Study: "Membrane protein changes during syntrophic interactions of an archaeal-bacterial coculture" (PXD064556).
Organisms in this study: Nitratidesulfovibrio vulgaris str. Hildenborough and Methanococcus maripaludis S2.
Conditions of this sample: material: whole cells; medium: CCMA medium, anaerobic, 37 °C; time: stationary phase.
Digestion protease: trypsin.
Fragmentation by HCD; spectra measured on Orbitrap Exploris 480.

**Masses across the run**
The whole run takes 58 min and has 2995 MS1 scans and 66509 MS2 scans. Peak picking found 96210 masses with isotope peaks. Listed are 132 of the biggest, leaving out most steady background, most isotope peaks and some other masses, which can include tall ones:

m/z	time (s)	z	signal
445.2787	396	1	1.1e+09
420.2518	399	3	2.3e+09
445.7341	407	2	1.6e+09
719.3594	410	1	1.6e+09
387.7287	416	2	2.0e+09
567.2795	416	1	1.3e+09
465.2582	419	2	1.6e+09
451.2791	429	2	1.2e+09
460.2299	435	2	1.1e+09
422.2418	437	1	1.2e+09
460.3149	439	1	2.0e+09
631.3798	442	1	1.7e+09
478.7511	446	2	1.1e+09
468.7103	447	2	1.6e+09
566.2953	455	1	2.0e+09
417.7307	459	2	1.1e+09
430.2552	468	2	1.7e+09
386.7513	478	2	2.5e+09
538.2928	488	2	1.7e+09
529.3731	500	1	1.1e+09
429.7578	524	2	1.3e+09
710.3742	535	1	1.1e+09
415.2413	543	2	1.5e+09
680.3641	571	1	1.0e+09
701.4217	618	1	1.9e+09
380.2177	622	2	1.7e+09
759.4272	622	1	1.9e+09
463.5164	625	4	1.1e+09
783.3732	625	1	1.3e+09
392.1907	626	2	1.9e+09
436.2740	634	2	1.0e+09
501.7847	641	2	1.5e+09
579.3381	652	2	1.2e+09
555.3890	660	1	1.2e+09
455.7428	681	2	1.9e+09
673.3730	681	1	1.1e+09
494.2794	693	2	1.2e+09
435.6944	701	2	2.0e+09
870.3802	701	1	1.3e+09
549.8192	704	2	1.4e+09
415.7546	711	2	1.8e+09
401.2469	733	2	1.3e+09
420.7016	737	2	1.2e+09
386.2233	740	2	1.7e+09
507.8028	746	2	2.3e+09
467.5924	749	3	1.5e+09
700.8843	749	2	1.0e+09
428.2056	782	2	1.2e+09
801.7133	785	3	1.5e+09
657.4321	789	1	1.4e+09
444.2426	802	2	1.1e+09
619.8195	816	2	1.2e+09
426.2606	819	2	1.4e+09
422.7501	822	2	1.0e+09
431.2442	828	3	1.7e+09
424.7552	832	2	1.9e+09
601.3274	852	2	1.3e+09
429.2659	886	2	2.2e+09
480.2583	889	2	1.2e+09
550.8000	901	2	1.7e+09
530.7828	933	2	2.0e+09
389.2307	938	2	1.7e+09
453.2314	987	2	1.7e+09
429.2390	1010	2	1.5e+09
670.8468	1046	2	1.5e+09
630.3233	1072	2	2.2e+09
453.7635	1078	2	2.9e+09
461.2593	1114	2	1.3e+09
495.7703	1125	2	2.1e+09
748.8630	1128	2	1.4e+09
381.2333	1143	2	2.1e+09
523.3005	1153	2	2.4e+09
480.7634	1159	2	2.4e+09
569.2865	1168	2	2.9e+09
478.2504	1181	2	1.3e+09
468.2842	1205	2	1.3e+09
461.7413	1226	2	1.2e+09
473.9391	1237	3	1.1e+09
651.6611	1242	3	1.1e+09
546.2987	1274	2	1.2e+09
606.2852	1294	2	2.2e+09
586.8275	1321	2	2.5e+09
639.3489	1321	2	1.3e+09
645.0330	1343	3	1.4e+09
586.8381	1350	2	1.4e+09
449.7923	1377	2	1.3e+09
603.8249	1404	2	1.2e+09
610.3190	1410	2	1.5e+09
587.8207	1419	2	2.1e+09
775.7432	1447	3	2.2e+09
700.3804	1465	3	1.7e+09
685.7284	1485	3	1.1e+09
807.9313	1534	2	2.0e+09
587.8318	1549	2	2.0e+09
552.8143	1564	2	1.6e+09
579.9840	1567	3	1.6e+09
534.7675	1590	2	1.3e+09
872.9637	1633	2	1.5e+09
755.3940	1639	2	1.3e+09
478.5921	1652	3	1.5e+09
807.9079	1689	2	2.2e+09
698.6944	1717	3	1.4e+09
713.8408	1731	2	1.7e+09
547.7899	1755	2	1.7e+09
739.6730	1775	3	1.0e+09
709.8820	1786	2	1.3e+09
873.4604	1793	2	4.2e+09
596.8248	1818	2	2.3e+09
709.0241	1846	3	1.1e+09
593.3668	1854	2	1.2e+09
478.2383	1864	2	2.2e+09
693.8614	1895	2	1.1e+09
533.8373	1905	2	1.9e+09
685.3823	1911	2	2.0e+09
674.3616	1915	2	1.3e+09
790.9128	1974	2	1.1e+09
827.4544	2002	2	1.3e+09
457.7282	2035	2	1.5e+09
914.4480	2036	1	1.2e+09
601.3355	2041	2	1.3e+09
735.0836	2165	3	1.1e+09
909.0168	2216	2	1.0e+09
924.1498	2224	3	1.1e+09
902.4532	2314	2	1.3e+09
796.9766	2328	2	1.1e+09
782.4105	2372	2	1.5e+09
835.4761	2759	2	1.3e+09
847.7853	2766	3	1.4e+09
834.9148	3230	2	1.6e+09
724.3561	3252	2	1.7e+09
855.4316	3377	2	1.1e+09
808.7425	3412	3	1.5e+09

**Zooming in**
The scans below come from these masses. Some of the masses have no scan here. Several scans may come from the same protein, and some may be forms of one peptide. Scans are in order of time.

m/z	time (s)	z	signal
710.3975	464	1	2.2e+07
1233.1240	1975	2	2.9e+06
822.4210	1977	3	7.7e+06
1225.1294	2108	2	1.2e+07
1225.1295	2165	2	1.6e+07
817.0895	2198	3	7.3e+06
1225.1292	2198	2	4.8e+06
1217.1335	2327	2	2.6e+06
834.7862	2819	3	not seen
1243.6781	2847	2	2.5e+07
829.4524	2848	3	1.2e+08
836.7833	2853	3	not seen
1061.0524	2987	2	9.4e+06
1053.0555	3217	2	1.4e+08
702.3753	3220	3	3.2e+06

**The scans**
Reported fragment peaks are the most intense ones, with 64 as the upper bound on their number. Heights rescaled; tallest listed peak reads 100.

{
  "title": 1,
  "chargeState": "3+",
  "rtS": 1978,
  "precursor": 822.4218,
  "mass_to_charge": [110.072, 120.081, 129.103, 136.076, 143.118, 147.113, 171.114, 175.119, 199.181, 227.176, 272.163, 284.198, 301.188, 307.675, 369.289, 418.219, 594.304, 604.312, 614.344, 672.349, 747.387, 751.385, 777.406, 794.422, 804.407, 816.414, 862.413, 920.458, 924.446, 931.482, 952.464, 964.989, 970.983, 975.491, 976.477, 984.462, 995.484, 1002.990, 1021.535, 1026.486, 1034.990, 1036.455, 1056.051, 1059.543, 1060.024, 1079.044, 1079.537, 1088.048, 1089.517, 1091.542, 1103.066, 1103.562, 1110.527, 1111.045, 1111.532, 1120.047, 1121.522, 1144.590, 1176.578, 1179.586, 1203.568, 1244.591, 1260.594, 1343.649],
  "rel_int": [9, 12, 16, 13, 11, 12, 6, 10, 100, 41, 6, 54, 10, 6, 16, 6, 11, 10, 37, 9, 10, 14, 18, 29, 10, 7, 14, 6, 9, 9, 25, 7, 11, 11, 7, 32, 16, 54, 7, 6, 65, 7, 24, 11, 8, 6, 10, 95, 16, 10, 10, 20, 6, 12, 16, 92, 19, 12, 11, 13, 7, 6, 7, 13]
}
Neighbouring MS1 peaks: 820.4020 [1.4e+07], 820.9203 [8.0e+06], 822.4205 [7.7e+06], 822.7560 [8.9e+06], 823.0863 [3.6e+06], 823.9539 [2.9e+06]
Labelled peaks:
175.12 y1 +R
418.22 y3 +GW
614.34 y5 +PV
307.68 y5^2
777.41 y6 +Y
924.45 y7 +M[Oxidation]
995.48 y8 +A
984.46 y17^2
1034.99 y18^2 +T
1091.54 y19^2 +L
1120.05 y20^2 +G
1176.58 y21^2 +L
227.18 b2 +LL
284.20 b3 +G
931.48 y8-CH4SO
952.46 y17-CH4SO^2
1002.99 y18-CH4SO^2
1026.49 y18-NH3^2
1111.05 y20-H2O^2
1111.53 y20-NH3^2
1144.59 y21-CH4SO^2
199.18 a2
816.41 precursor-H2O^3
143.12 internal LG-CO
171.11 internal LG
272.16 internal GLT
136.08 imm. Y
Candidate peptides:
1. LLGLTGTRPM[Oxidation]IGEDAM[Oxidation]YPVGWR [99%]
From: Iron-sulfur cluster carrier protein (DVU_2109, Q72A88, Nitratidesulfovibrio vulgaris)

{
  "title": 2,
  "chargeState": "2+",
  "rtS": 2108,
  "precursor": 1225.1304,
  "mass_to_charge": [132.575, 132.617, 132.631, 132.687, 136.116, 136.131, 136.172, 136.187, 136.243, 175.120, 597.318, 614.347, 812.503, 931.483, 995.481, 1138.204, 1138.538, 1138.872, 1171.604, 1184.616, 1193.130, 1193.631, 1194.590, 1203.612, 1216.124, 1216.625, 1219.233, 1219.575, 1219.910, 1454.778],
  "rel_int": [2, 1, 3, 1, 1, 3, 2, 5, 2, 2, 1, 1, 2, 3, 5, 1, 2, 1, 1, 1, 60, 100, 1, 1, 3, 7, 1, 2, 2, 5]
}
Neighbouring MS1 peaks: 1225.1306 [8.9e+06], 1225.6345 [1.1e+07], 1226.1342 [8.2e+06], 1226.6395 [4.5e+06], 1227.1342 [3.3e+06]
Relative to scan 1, the neutral mass is about 16.00 Da lighter. Recurring here: scan 1's y1, y5 and y8.
Labelled peaks:
175.12 y1 +R
614.35 y5
995.48 y8 +AM[Oxidation]Y
812.50 b8
1454.78 b14
597.32 y5-NH3
931.48 y8-CH4SO
1193.13 precursor-CH4SO^2
1216.12 precursor-H2O^2
1216.63 precursor-NH3^2
1193.63 precursor-CH4SO^2+i
Candidate peptides:
1. LLGLTGTRPMIGEDAM[Oxidation]YPVGWR [60%]
From: Iron-sulfur cluster carrier protein (DVU_2109, Q72A88, Nitratidesulfovibrio vulgaris), if the peptide is right

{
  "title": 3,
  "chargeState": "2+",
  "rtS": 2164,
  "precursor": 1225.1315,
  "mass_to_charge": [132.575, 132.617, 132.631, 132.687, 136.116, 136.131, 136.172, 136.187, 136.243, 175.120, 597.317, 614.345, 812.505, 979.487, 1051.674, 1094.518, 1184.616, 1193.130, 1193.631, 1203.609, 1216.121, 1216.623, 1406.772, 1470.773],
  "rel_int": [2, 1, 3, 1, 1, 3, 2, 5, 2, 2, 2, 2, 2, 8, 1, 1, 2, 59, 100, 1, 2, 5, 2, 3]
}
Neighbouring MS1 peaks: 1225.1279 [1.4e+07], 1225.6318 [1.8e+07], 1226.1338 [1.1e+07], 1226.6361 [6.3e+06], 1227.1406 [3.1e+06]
Compared with scan 1, this peptide measures about 16.00 Da lighter. Recurring here: scan 1's y1 and y5. Moved by the same mass: scan 1's y8 to 979.49.
Labelled peaks:
175.12 y1 +R
614.35 y5
979.49 y8 +AMY
1094.52 y9 +D
812.51 b8
1470.77 b14
597.32 y5-NH3
1406.77 b14-CH4SO
1193.13 precursor-CH4SO^2
1216.12 precursor-H2O^2
1216.62 precursor-NH3^2
1193.63 precursor-CH4SO^2+i
Candidate peptides:
1. LLGLTGTRPM[Oxidation]IGEDAMYPVGWR [60%]
From: Iron-sulfur cluster carrier protein (DVU_2109, Q72A88, Nitratidesulfovibrio vulgaris), if the peptide is right

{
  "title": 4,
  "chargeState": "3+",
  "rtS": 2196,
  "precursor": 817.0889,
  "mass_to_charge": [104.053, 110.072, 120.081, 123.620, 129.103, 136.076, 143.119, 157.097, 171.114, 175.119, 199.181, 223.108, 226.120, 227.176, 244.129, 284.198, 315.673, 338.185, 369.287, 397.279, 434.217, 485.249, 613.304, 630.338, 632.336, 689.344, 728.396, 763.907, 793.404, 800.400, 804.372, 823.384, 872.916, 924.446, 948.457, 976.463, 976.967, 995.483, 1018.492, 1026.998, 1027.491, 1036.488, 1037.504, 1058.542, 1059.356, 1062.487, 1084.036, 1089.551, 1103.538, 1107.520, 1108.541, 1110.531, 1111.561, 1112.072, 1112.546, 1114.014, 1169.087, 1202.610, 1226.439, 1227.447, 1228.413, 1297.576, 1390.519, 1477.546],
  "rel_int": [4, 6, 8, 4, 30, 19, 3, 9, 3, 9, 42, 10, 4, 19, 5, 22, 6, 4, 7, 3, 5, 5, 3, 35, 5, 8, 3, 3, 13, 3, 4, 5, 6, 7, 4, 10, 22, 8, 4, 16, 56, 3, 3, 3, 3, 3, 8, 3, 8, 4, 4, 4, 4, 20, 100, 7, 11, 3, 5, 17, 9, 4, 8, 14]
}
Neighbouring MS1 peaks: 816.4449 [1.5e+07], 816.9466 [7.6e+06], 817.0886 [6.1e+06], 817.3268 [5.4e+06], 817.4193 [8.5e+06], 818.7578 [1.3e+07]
Relative to scan 1, the neutral mass is about 16.00 Da lighter. Shared peaks include that scan's b2, b3, y1, y7 and y8. Moved by the same mass, divided by the ion's charge: that scan's y17^2 to 976.46, y18^2 to 1027.00.
Labelled peaks:
175.12 y1 +R
434.22 y3 +GW[Oxidation]
630.34 y5 +PV
315.67 y5^2
793.40 y6 +Y
924.45 y7 +M
995.48 y8 +A
976.46 y17^2
1027.00 y18^2 +T
227.18 b2 +LL
284.20 b3 +G
397.28 b4 +L
1103.54 y20-NH3^2
199.18 a2
369.29 a4
104.05 imm. M
136.08 imm. Y
Candidate peptides:
1. LLGLTGTRPMIGEDAMYPVGW[Oxidation]R [90%]
From: Iron-sulfur cluster carrier protein (DVU_2109, Q72A88, Nitratidesulfovibrio vulgaris)

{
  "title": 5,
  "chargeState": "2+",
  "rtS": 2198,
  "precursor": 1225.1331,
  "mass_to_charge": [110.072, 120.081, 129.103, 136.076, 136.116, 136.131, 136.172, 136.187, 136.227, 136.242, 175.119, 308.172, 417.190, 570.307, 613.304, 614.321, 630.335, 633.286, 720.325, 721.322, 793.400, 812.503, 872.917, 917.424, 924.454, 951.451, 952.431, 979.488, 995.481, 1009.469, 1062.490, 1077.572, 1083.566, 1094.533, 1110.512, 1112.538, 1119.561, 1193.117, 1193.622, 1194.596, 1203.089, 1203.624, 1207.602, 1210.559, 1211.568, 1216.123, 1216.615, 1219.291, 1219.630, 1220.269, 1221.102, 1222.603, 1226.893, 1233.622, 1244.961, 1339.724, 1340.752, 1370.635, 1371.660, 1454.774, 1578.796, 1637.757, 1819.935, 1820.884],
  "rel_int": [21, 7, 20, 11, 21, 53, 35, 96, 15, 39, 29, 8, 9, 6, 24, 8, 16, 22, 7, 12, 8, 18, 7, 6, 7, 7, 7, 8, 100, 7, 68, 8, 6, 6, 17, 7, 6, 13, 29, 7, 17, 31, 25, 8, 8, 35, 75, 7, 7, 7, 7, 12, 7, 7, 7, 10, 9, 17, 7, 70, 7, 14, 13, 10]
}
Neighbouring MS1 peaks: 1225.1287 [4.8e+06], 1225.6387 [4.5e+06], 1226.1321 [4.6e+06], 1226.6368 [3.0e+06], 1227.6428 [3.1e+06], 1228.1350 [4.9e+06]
Same neutral mass as scan 4, at another charge and at about the same time. The peaks in common include that scan's y1, y5, y6, y7 and y8.
Labelled peaks:
175.12 y1 +R
630.34 y5
793.40 y6 +Y
924.45 y7 +M
995.48 y8 +A
1110.51 y9 +D
1637.76 y14
812.50 b8
1339.72 b13
1454.77 b14 +D
1819.94 b17 +AMY
417.19 y3-NH3
613.30 y5-NH3
1216.12 precursor-H2O^2
1216.62 precursor-NH3^2
136.08 imm. Y
Candidate peptides:
1. LLGLTGTRPMIGEDAMYPVGW[Oxidation]R [85%]
From: Iron-sulfur cluster carrier protein (DVU_2109, Q72A88, Nitratidesulfovibrio vulgaris)

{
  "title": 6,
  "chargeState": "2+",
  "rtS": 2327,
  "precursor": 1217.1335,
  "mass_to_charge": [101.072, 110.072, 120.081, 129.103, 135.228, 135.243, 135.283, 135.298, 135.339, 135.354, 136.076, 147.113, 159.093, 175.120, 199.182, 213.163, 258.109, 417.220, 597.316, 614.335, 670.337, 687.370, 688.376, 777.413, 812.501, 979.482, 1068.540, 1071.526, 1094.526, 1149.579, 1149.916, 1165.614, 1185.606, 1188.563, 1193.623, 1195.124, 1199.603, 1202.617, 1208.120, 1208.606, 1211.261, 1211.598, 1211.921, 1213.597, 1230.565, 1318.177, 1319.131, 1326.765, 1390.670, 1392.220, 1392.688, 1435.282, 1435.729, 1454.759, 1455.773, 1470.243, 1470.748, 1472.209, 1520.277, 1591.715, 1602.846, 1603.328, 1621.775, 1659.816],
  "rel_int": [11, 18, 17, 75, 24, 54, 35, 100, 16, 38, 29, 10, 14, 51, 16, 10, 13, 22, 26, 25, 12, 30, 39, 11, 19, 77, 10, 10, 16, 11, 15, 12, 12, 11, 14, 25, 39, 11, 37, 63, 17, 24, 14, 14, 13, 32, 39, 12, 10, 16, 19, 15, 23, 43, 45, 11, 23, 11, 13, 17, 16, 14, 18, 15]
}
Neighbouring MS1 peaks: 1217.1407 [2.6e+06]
Relative to scan 4, this peptide measures about 15.99 Da lighter. Recurring here: scan 4's y1. Shifted by that mass: that scan's y5 to 614.34, y6 to 777.41, y8 to 979.48.
Labelled peaks:
175.12 y1 +R
614.34 y5
777.41 y6 +Y
979.48 y8 +AM
1094.53 y9 +D
1621.78 y14
812.50 b8
1454.76 b14
597.32 y5-NH3
199.18 a2
1208.12 precursor-H2O^2
1208.61 precursor-NH3^2
136.08 imm. Y
159.09 imm. W
1455.77 b14+i
Candidate peptides:
1. LLGLTGTRPMIGEDAMYPVGWR [90%]
From: Iron-sulfur cluster carrier protein (DVU_2109, Q72A88, Nitratidesulfovibrio vulgaris)

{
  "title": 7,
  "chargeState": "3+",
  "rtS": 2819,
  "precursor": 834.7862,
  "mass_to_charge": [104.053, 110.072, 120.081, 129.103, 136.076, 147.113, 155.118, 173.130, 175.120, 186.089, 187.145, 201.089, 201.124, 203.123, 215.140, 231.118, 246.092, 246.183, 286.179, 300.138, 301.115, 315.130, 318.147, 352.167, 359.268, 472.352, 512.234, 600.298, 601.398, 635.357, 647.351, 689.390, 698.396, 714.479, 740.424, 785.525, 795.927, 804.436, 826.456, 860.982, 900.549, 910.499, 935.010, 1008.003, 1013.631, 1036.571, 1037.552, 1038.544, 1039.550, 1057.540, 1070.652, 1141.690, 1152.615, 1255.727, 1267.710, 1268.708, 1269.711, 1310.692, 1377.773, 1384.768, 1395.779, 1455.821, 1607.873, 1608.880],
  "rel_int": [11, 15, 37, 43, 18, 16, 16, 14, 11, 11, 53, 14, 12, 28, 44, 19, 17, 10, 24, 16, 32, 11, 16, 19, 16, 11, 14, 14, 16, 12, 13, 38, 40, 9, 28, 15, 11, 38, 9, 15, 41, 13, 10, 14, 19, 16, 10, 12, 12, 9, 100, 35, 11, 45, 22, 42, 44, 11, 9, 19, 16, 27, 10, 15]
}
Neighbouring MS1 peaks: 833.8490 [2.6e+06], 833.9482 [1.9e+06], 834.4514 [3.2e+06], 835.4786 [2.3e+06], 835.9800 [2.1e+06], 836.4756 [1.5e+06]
Labelled peaks:
147.11 y1 +K
246.18 y2 +V
1395.78 y12
698.40 y12^2
1607.87 y14 +PD
804.44 y14^2
860.98 y15^2 +L
1036.57 y18^2 +GFF
231.12 b2 +VM
318.15 b3 +S
129.10 y1-H2O
1377.77 y12-H2O
689.39 y12-H2O^2
795.93 y14-NH3^2
300.14 b3-H2O
203.12 a2
352.17 internal GFF
104.05 imm. M
120.08 imm. F
1608.88 y14+i
Candidate peptides:
1. VMSLGFFLPDPEQAVIW[Oxidation]RGPVK [25%]
2. VMSLGFFLPDPEQAVIWRGP[Oxidation]VK [5%]
The site of the modification is ambiguous.
From: Iron-sulfur cluster carrier protein (DVU_2109, Q72A88, Nitratidesulfovibrio vulgaris), if the peptide is right

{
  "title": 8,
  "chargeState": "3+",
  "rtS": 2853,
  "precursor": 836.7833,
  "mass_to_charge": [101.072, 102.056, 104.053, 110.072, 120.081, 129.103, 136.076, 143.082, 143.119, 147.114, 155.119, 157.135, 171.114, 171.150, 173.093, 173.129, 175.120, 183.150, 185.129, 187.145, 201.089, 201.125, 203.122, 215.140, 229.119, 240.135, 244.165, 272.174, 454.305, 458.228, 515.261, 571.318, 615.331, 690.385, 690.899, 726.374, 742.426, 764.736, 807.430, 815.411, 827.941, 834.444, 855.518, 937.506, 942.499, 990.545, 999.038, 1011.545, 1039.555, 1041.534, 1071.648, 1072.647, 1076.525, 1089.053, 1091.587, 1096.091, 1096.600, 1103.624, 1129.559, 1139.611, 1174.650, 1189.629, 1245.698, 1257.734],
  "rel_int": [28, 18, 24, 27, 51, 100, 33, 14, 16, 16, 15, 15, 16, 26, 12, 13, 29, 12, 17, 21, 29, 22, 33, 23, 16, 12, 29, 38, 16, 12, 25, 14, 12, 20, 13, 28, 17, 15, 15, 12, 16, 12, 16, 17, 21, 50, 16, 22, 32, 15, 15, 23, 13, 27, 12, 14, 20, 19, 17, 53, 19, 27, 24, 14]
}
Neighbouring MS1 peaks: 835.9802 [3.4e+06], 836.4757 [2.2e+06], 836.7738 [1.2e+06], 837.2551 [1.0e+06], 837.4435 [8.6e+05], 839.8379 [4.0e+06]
Labelled peaks:
147.11 y1 +K
855.52 y7
807.43 y14^2
937.51 y16^2 +FL
1039.56 y18^2 +GF
1096.09 y19^2 +L
1139.61 y20^2 +S
129.10 y1-H2O
203.12 a2
101.07 imm. Q
102.06 imm. E
104.05 imm. M
120.08 imm. F
1096.60 y19^2+i
Candidate peptides:
1. VMSLGFFLPDPEQAVIWRGPVK plus a sodium ion in place of a proton (+21.982 Da), site not determined [40%]
From: Iron-sulfur cluster carrier protein (DVU_2109, Q72A88, Nitratidesulfovibrio vulgaris), if the peptide is right

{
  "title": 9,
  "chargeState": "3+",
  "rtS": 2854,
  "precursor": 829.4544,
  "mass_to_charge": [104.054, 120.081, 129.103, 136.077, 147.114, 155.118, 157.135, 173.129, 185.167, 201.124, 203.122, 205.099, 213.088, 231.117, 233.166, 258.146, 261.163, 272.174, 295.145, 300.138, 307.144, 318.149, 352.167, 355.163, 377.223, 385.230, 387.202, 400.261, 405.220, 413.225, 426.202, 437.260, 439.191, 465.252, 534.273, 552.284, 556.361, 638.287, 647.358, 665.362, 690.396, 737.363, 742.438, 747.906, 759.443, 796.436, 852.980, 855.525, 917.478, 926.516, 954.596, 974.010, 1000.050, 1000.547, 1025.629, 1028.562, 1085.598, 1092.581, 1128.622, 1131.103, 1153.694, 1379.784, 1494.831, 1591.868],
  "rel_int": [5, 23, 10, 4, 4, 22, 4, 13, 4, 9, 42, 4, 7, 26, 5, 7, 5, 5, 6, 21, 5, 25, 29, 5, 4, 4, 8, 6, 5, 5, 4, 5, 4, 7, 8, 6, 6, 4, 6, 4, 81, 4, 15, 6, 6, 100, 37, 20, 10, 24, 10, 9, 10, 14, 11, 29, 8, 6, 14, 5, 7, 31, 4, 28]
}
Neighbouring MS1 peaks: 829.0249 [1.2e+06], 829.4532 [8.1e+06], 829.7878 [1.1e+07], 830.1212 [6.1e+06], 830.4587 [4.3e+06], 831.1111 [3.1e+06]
Labelled peaks:
147.11 y1 +K
400.26 y4 +GPV
556.36 y5 +R
742.44 y6 +W
855.53 y7 +I
954.60 y8 +V
1025.63 y9 +A
1153.69 y10 +Q
1379.78 y12 +PE
690.40 y12^2
1494.83 y13 +D
747.91 y13^2
1591.87 y14 +P
796.44 y14^2
852.98 y15^2 +L
926.52 y16^2 +F
1000.05 y17^2 +F
1028.56 y18^2 +G
1128.62 y20^2 +SL
231.12 b2 +VM
318.15 b3 +S
129.10 y1-H2O
300.14 b3-H2O
413.23 b4-H2O
203.12 a2
173.13 internal SL-CO
201.12 internal SL
205.10 internal GF
213.09 internal PD
233.17 internal FL-CO
258.15 internal SLG
261.16 internal FL
295.15 internal FF
352.17 internal GFF
355.16 internal PEQ
426.20 internal PEQA
465.25 internal LGFF
104.05 imm. M
120.08 imm. F
1000.55 y17^2+i
Candidate peptides:
1. VMSLGFFLPDPEQAVIWRGPVK [99%]
From: Iron-sulfur cluster carrier protein (DVU_2109, Q72A88, Nitratidesulfovibrio vulgaris)

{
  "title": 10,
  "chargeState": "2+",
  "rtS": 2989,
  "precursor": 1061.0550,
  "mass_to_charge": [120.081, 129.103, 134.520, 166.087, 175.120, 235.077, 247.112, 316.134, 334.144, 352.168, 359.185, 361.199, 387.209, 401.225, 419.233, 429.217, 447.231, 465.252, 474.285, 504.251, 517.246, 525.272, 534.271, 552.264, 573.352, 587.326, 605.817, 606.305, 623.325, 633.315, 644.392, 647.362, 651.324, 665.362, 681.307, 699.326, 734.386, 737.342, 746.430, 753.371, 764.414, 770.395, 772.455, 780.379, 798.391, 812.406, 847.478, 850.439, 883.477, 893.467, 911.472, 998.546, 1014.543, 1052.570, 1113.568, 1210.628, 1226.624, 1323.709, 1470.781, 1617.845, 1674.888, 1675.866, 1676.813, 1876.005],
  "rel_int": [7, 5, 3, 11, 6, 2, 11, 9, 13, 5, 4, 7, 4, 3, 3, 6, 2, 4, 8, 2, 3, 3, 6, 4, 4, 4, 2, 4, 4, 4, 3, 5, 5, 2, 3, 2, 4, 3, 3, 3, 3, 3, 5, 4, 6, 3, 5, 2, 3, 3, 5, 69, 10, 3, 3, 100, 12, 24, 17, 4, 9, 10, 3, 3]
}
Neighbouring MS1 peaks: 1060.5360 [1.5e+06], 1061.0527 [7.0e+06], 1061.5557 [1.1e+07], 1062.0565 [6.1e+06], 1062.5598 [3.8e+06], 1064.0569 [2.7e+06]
Labelled peaks:
175.12 y1 +R
361.20 y2 +W
474.29 y3 +I
573.35 y4 +V
644.39 y5 +A
772.46 y6 +Q
998.55 y8 +PE
1113.57 y9 +D
1210.63 y10 +P
605.82 y10^2
1323.71 y11 +L
1470.78 y12 +F
1617.85 y13 +F
1674.89 y14 +G
247.11 b2 +VM[Oxidation]
334.14 b3 +S
447.23 b4 +L
504.25 b5 +G
651.32 b6 +F
798.39 b7 +F
911.47 b8 +L
883.48 y7-H2O
316.13 b3-H2O
429.22 b4-H2O
587.33 b6-CH4SO
633.32 b6-H2O
734.39 b7-CH4SO
780.38 b7-H2O
847.48 b8-CH4SO
893.47 b8-H2O
419.23 a4
623.33 a6
770.40 a7
235.08 internal M[Oxidation]S
352.17 internal GFF
465.25 internal LGFF
525.27 internal PEQAV
120.08 imm. F
Candidate peptides:
1. VM[Oxidation]SLGFFLPDPEQAVIWR [99%]
From: Iron-sulfur cluster carrier protein (DVU_2109, Q72A88, Nitratidesulfovibrio vulgaris)

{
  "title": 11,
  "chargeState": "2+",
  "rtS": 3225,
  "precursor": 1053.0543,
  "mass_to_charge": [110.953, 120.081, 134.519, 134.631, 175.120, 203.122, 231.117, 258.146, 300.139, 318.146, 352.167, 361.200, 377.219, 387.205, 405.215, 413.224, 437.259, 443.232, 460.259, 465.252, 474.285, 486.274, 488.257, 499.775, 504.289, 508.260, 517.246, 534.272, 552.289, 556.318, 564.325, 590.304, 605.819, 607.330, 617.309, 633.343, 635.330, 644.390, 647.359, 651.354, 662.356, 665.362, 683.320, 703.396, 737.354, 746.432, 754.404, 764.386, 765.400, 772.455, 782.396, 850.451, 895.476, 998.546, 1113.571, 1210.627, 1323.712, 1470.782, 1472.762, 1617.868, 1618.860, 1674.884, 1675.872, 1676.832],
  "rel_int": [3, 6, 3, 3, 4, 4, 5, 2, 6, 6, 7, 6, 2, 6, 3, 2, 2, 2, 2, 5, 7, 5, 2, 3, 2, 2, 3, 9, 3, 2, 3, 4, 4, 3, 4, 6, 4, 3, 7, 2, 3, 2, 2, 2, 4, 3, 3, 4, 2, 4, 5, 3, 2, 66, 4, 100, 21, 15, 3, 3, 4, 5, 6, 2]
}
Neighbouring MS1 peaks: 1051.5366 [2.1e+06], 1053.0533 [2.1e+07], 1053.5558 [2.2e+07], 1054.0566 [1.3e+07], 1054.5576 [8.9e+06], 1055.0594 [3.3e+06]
Against scan 10, the neutral mass is about 16.00 Da lighter. Recurring here: scan 10's y8, y9, y10, y10^2, y11, y12, y13 and y14. Moved by the same mass: scan 10's b2 to 231.12, b3 to 318.15, b5 to 488.26, b6 to 635.33, b7 to 782.40.
Labelled peaks:
175.12 y1 +R
361.20 y2 +W
474.29 y3 +I
644.39 y5 +AV
772.46 y6 +Q
998.55 y8 +PE
1113.57 y9 +D
1210.63 y10 +P
605.82 y10^2
1323.71 y11 +L
662.36 y11^2
1470.78 y12 +F
1617.87 y13 +F
1674.88 y14 +G
231.12 b2 +VM
318.15 b3 +S
488.26 b5 +LG
635.33 b6 +F
782.40 b7 +F
895.48 b8 +L
300.14 b3-H2O
413.22 b4-H2O
617.31 b6-H2O
764.39 b7-H2O
203.12 a2
460.26 a5
607.33 a6
754.40 a7
258.15 internal SLG
352.17 internal GFF
405.22 internal SLGF
465.25 internal LGFF
120.08 imm. F
1618.86 y13+i
Candidate peptides:
1. VMSLGFFLPDPEQAVIWR [99%]
From: Iron-sulfur cluster carrier protein (DVU_2109, Q72A88, Nitratidesulfovibrio vulgaris)

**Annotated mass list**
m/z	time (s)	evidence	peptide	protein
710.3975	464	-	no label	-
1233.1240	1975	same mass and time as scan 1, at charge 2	LLGLTGTRPM[Oxidation]IGEDAM[Oxidation]YPVGWR	Iron-sulfur cluster carrier protein (Q72A88)
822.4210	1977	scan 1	LLGLTGTRPM[Oxidation]IGEDAM[Oxidation]YPVGWR	Iron-sulfur cluster carrier protein (Q72A88)
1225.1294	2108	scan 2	LLGLTGTRPMIGEDAM[Oxidation]YPVGWR (uncertain)	Iron-sulfur cluster carrier protein (Q72A88), if the peptide is right
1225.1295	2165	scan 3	LLGLTGTRPM[Oxidation]IGEDAMYPVGWR (uncertain)	Iron-sulfur cluster carrier protein (Q72A88), if the peptide is right
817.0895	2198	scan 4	LLGLTGTRPMIGEDAMYPVGW[Oxidation]R	Iron-sulfur cluster carrier protein (Q72A88)
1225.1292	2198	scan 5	LLGLTGTRPMIGEDAMYPVGW[Oxidation]R	Iron-sulfur cluster carrier protein (Q72A88)
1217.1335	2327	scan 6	LLGLTGTRPMIGEDAMYPVGWR	Iron-sulfur cluster carrier protein (Q72A88)
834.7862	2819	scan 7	VMSLGFFLPDPEQAVIW[Oxidation]RGPVK (only a guess)	Iron-sulfur cluster carrier protein (Q72A88), if the peptide is right
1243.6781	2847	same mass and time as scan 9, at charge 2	VMSLGFFLPDPEQAVIWRGPVK	Iron-sulfur cluster carrier protein (Q72A88)
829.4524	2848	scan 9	VMSLGFFLPDPEQAVIWRGPVK	Iron-sulfur cluster carrier protein (Q72A88)
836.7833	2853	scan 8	VMSLGFFLPDPEQAVIWRGPVK + a sodium ion in place of a proton (+21.982 Da) (site open) (only a guess)	Iron-sulfur cluster carrier protein (Q72A88), if the peptide is right
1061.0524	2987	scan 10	VM[Oxidation]SLGFFLPDPEQAVIWR	Iron-sulfur cluster carrier protein (Q72A88)
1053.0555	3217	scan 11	VMSLGFFLPDPEQAVIWR	Iron-sulfur cluster carrier protein (Q72A88)
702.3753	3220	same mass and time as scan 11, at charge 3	VMSLGFFLPDPEQAVIWR	Iron-sulfur cluster carrier protein (Q72A88)

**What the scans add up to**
- Scans 1, 4, 5, 6, 9, 10 and 11: 3 peptides of Iron-sulfur cluster carrier protein (DVU_2109, Q72A88, Nitratidesulfovibrio vulgaris). These scans cover residues 122-143 and 148-169 of its 487 residues. Scans 2, 3, 7 and 8 may belong here too.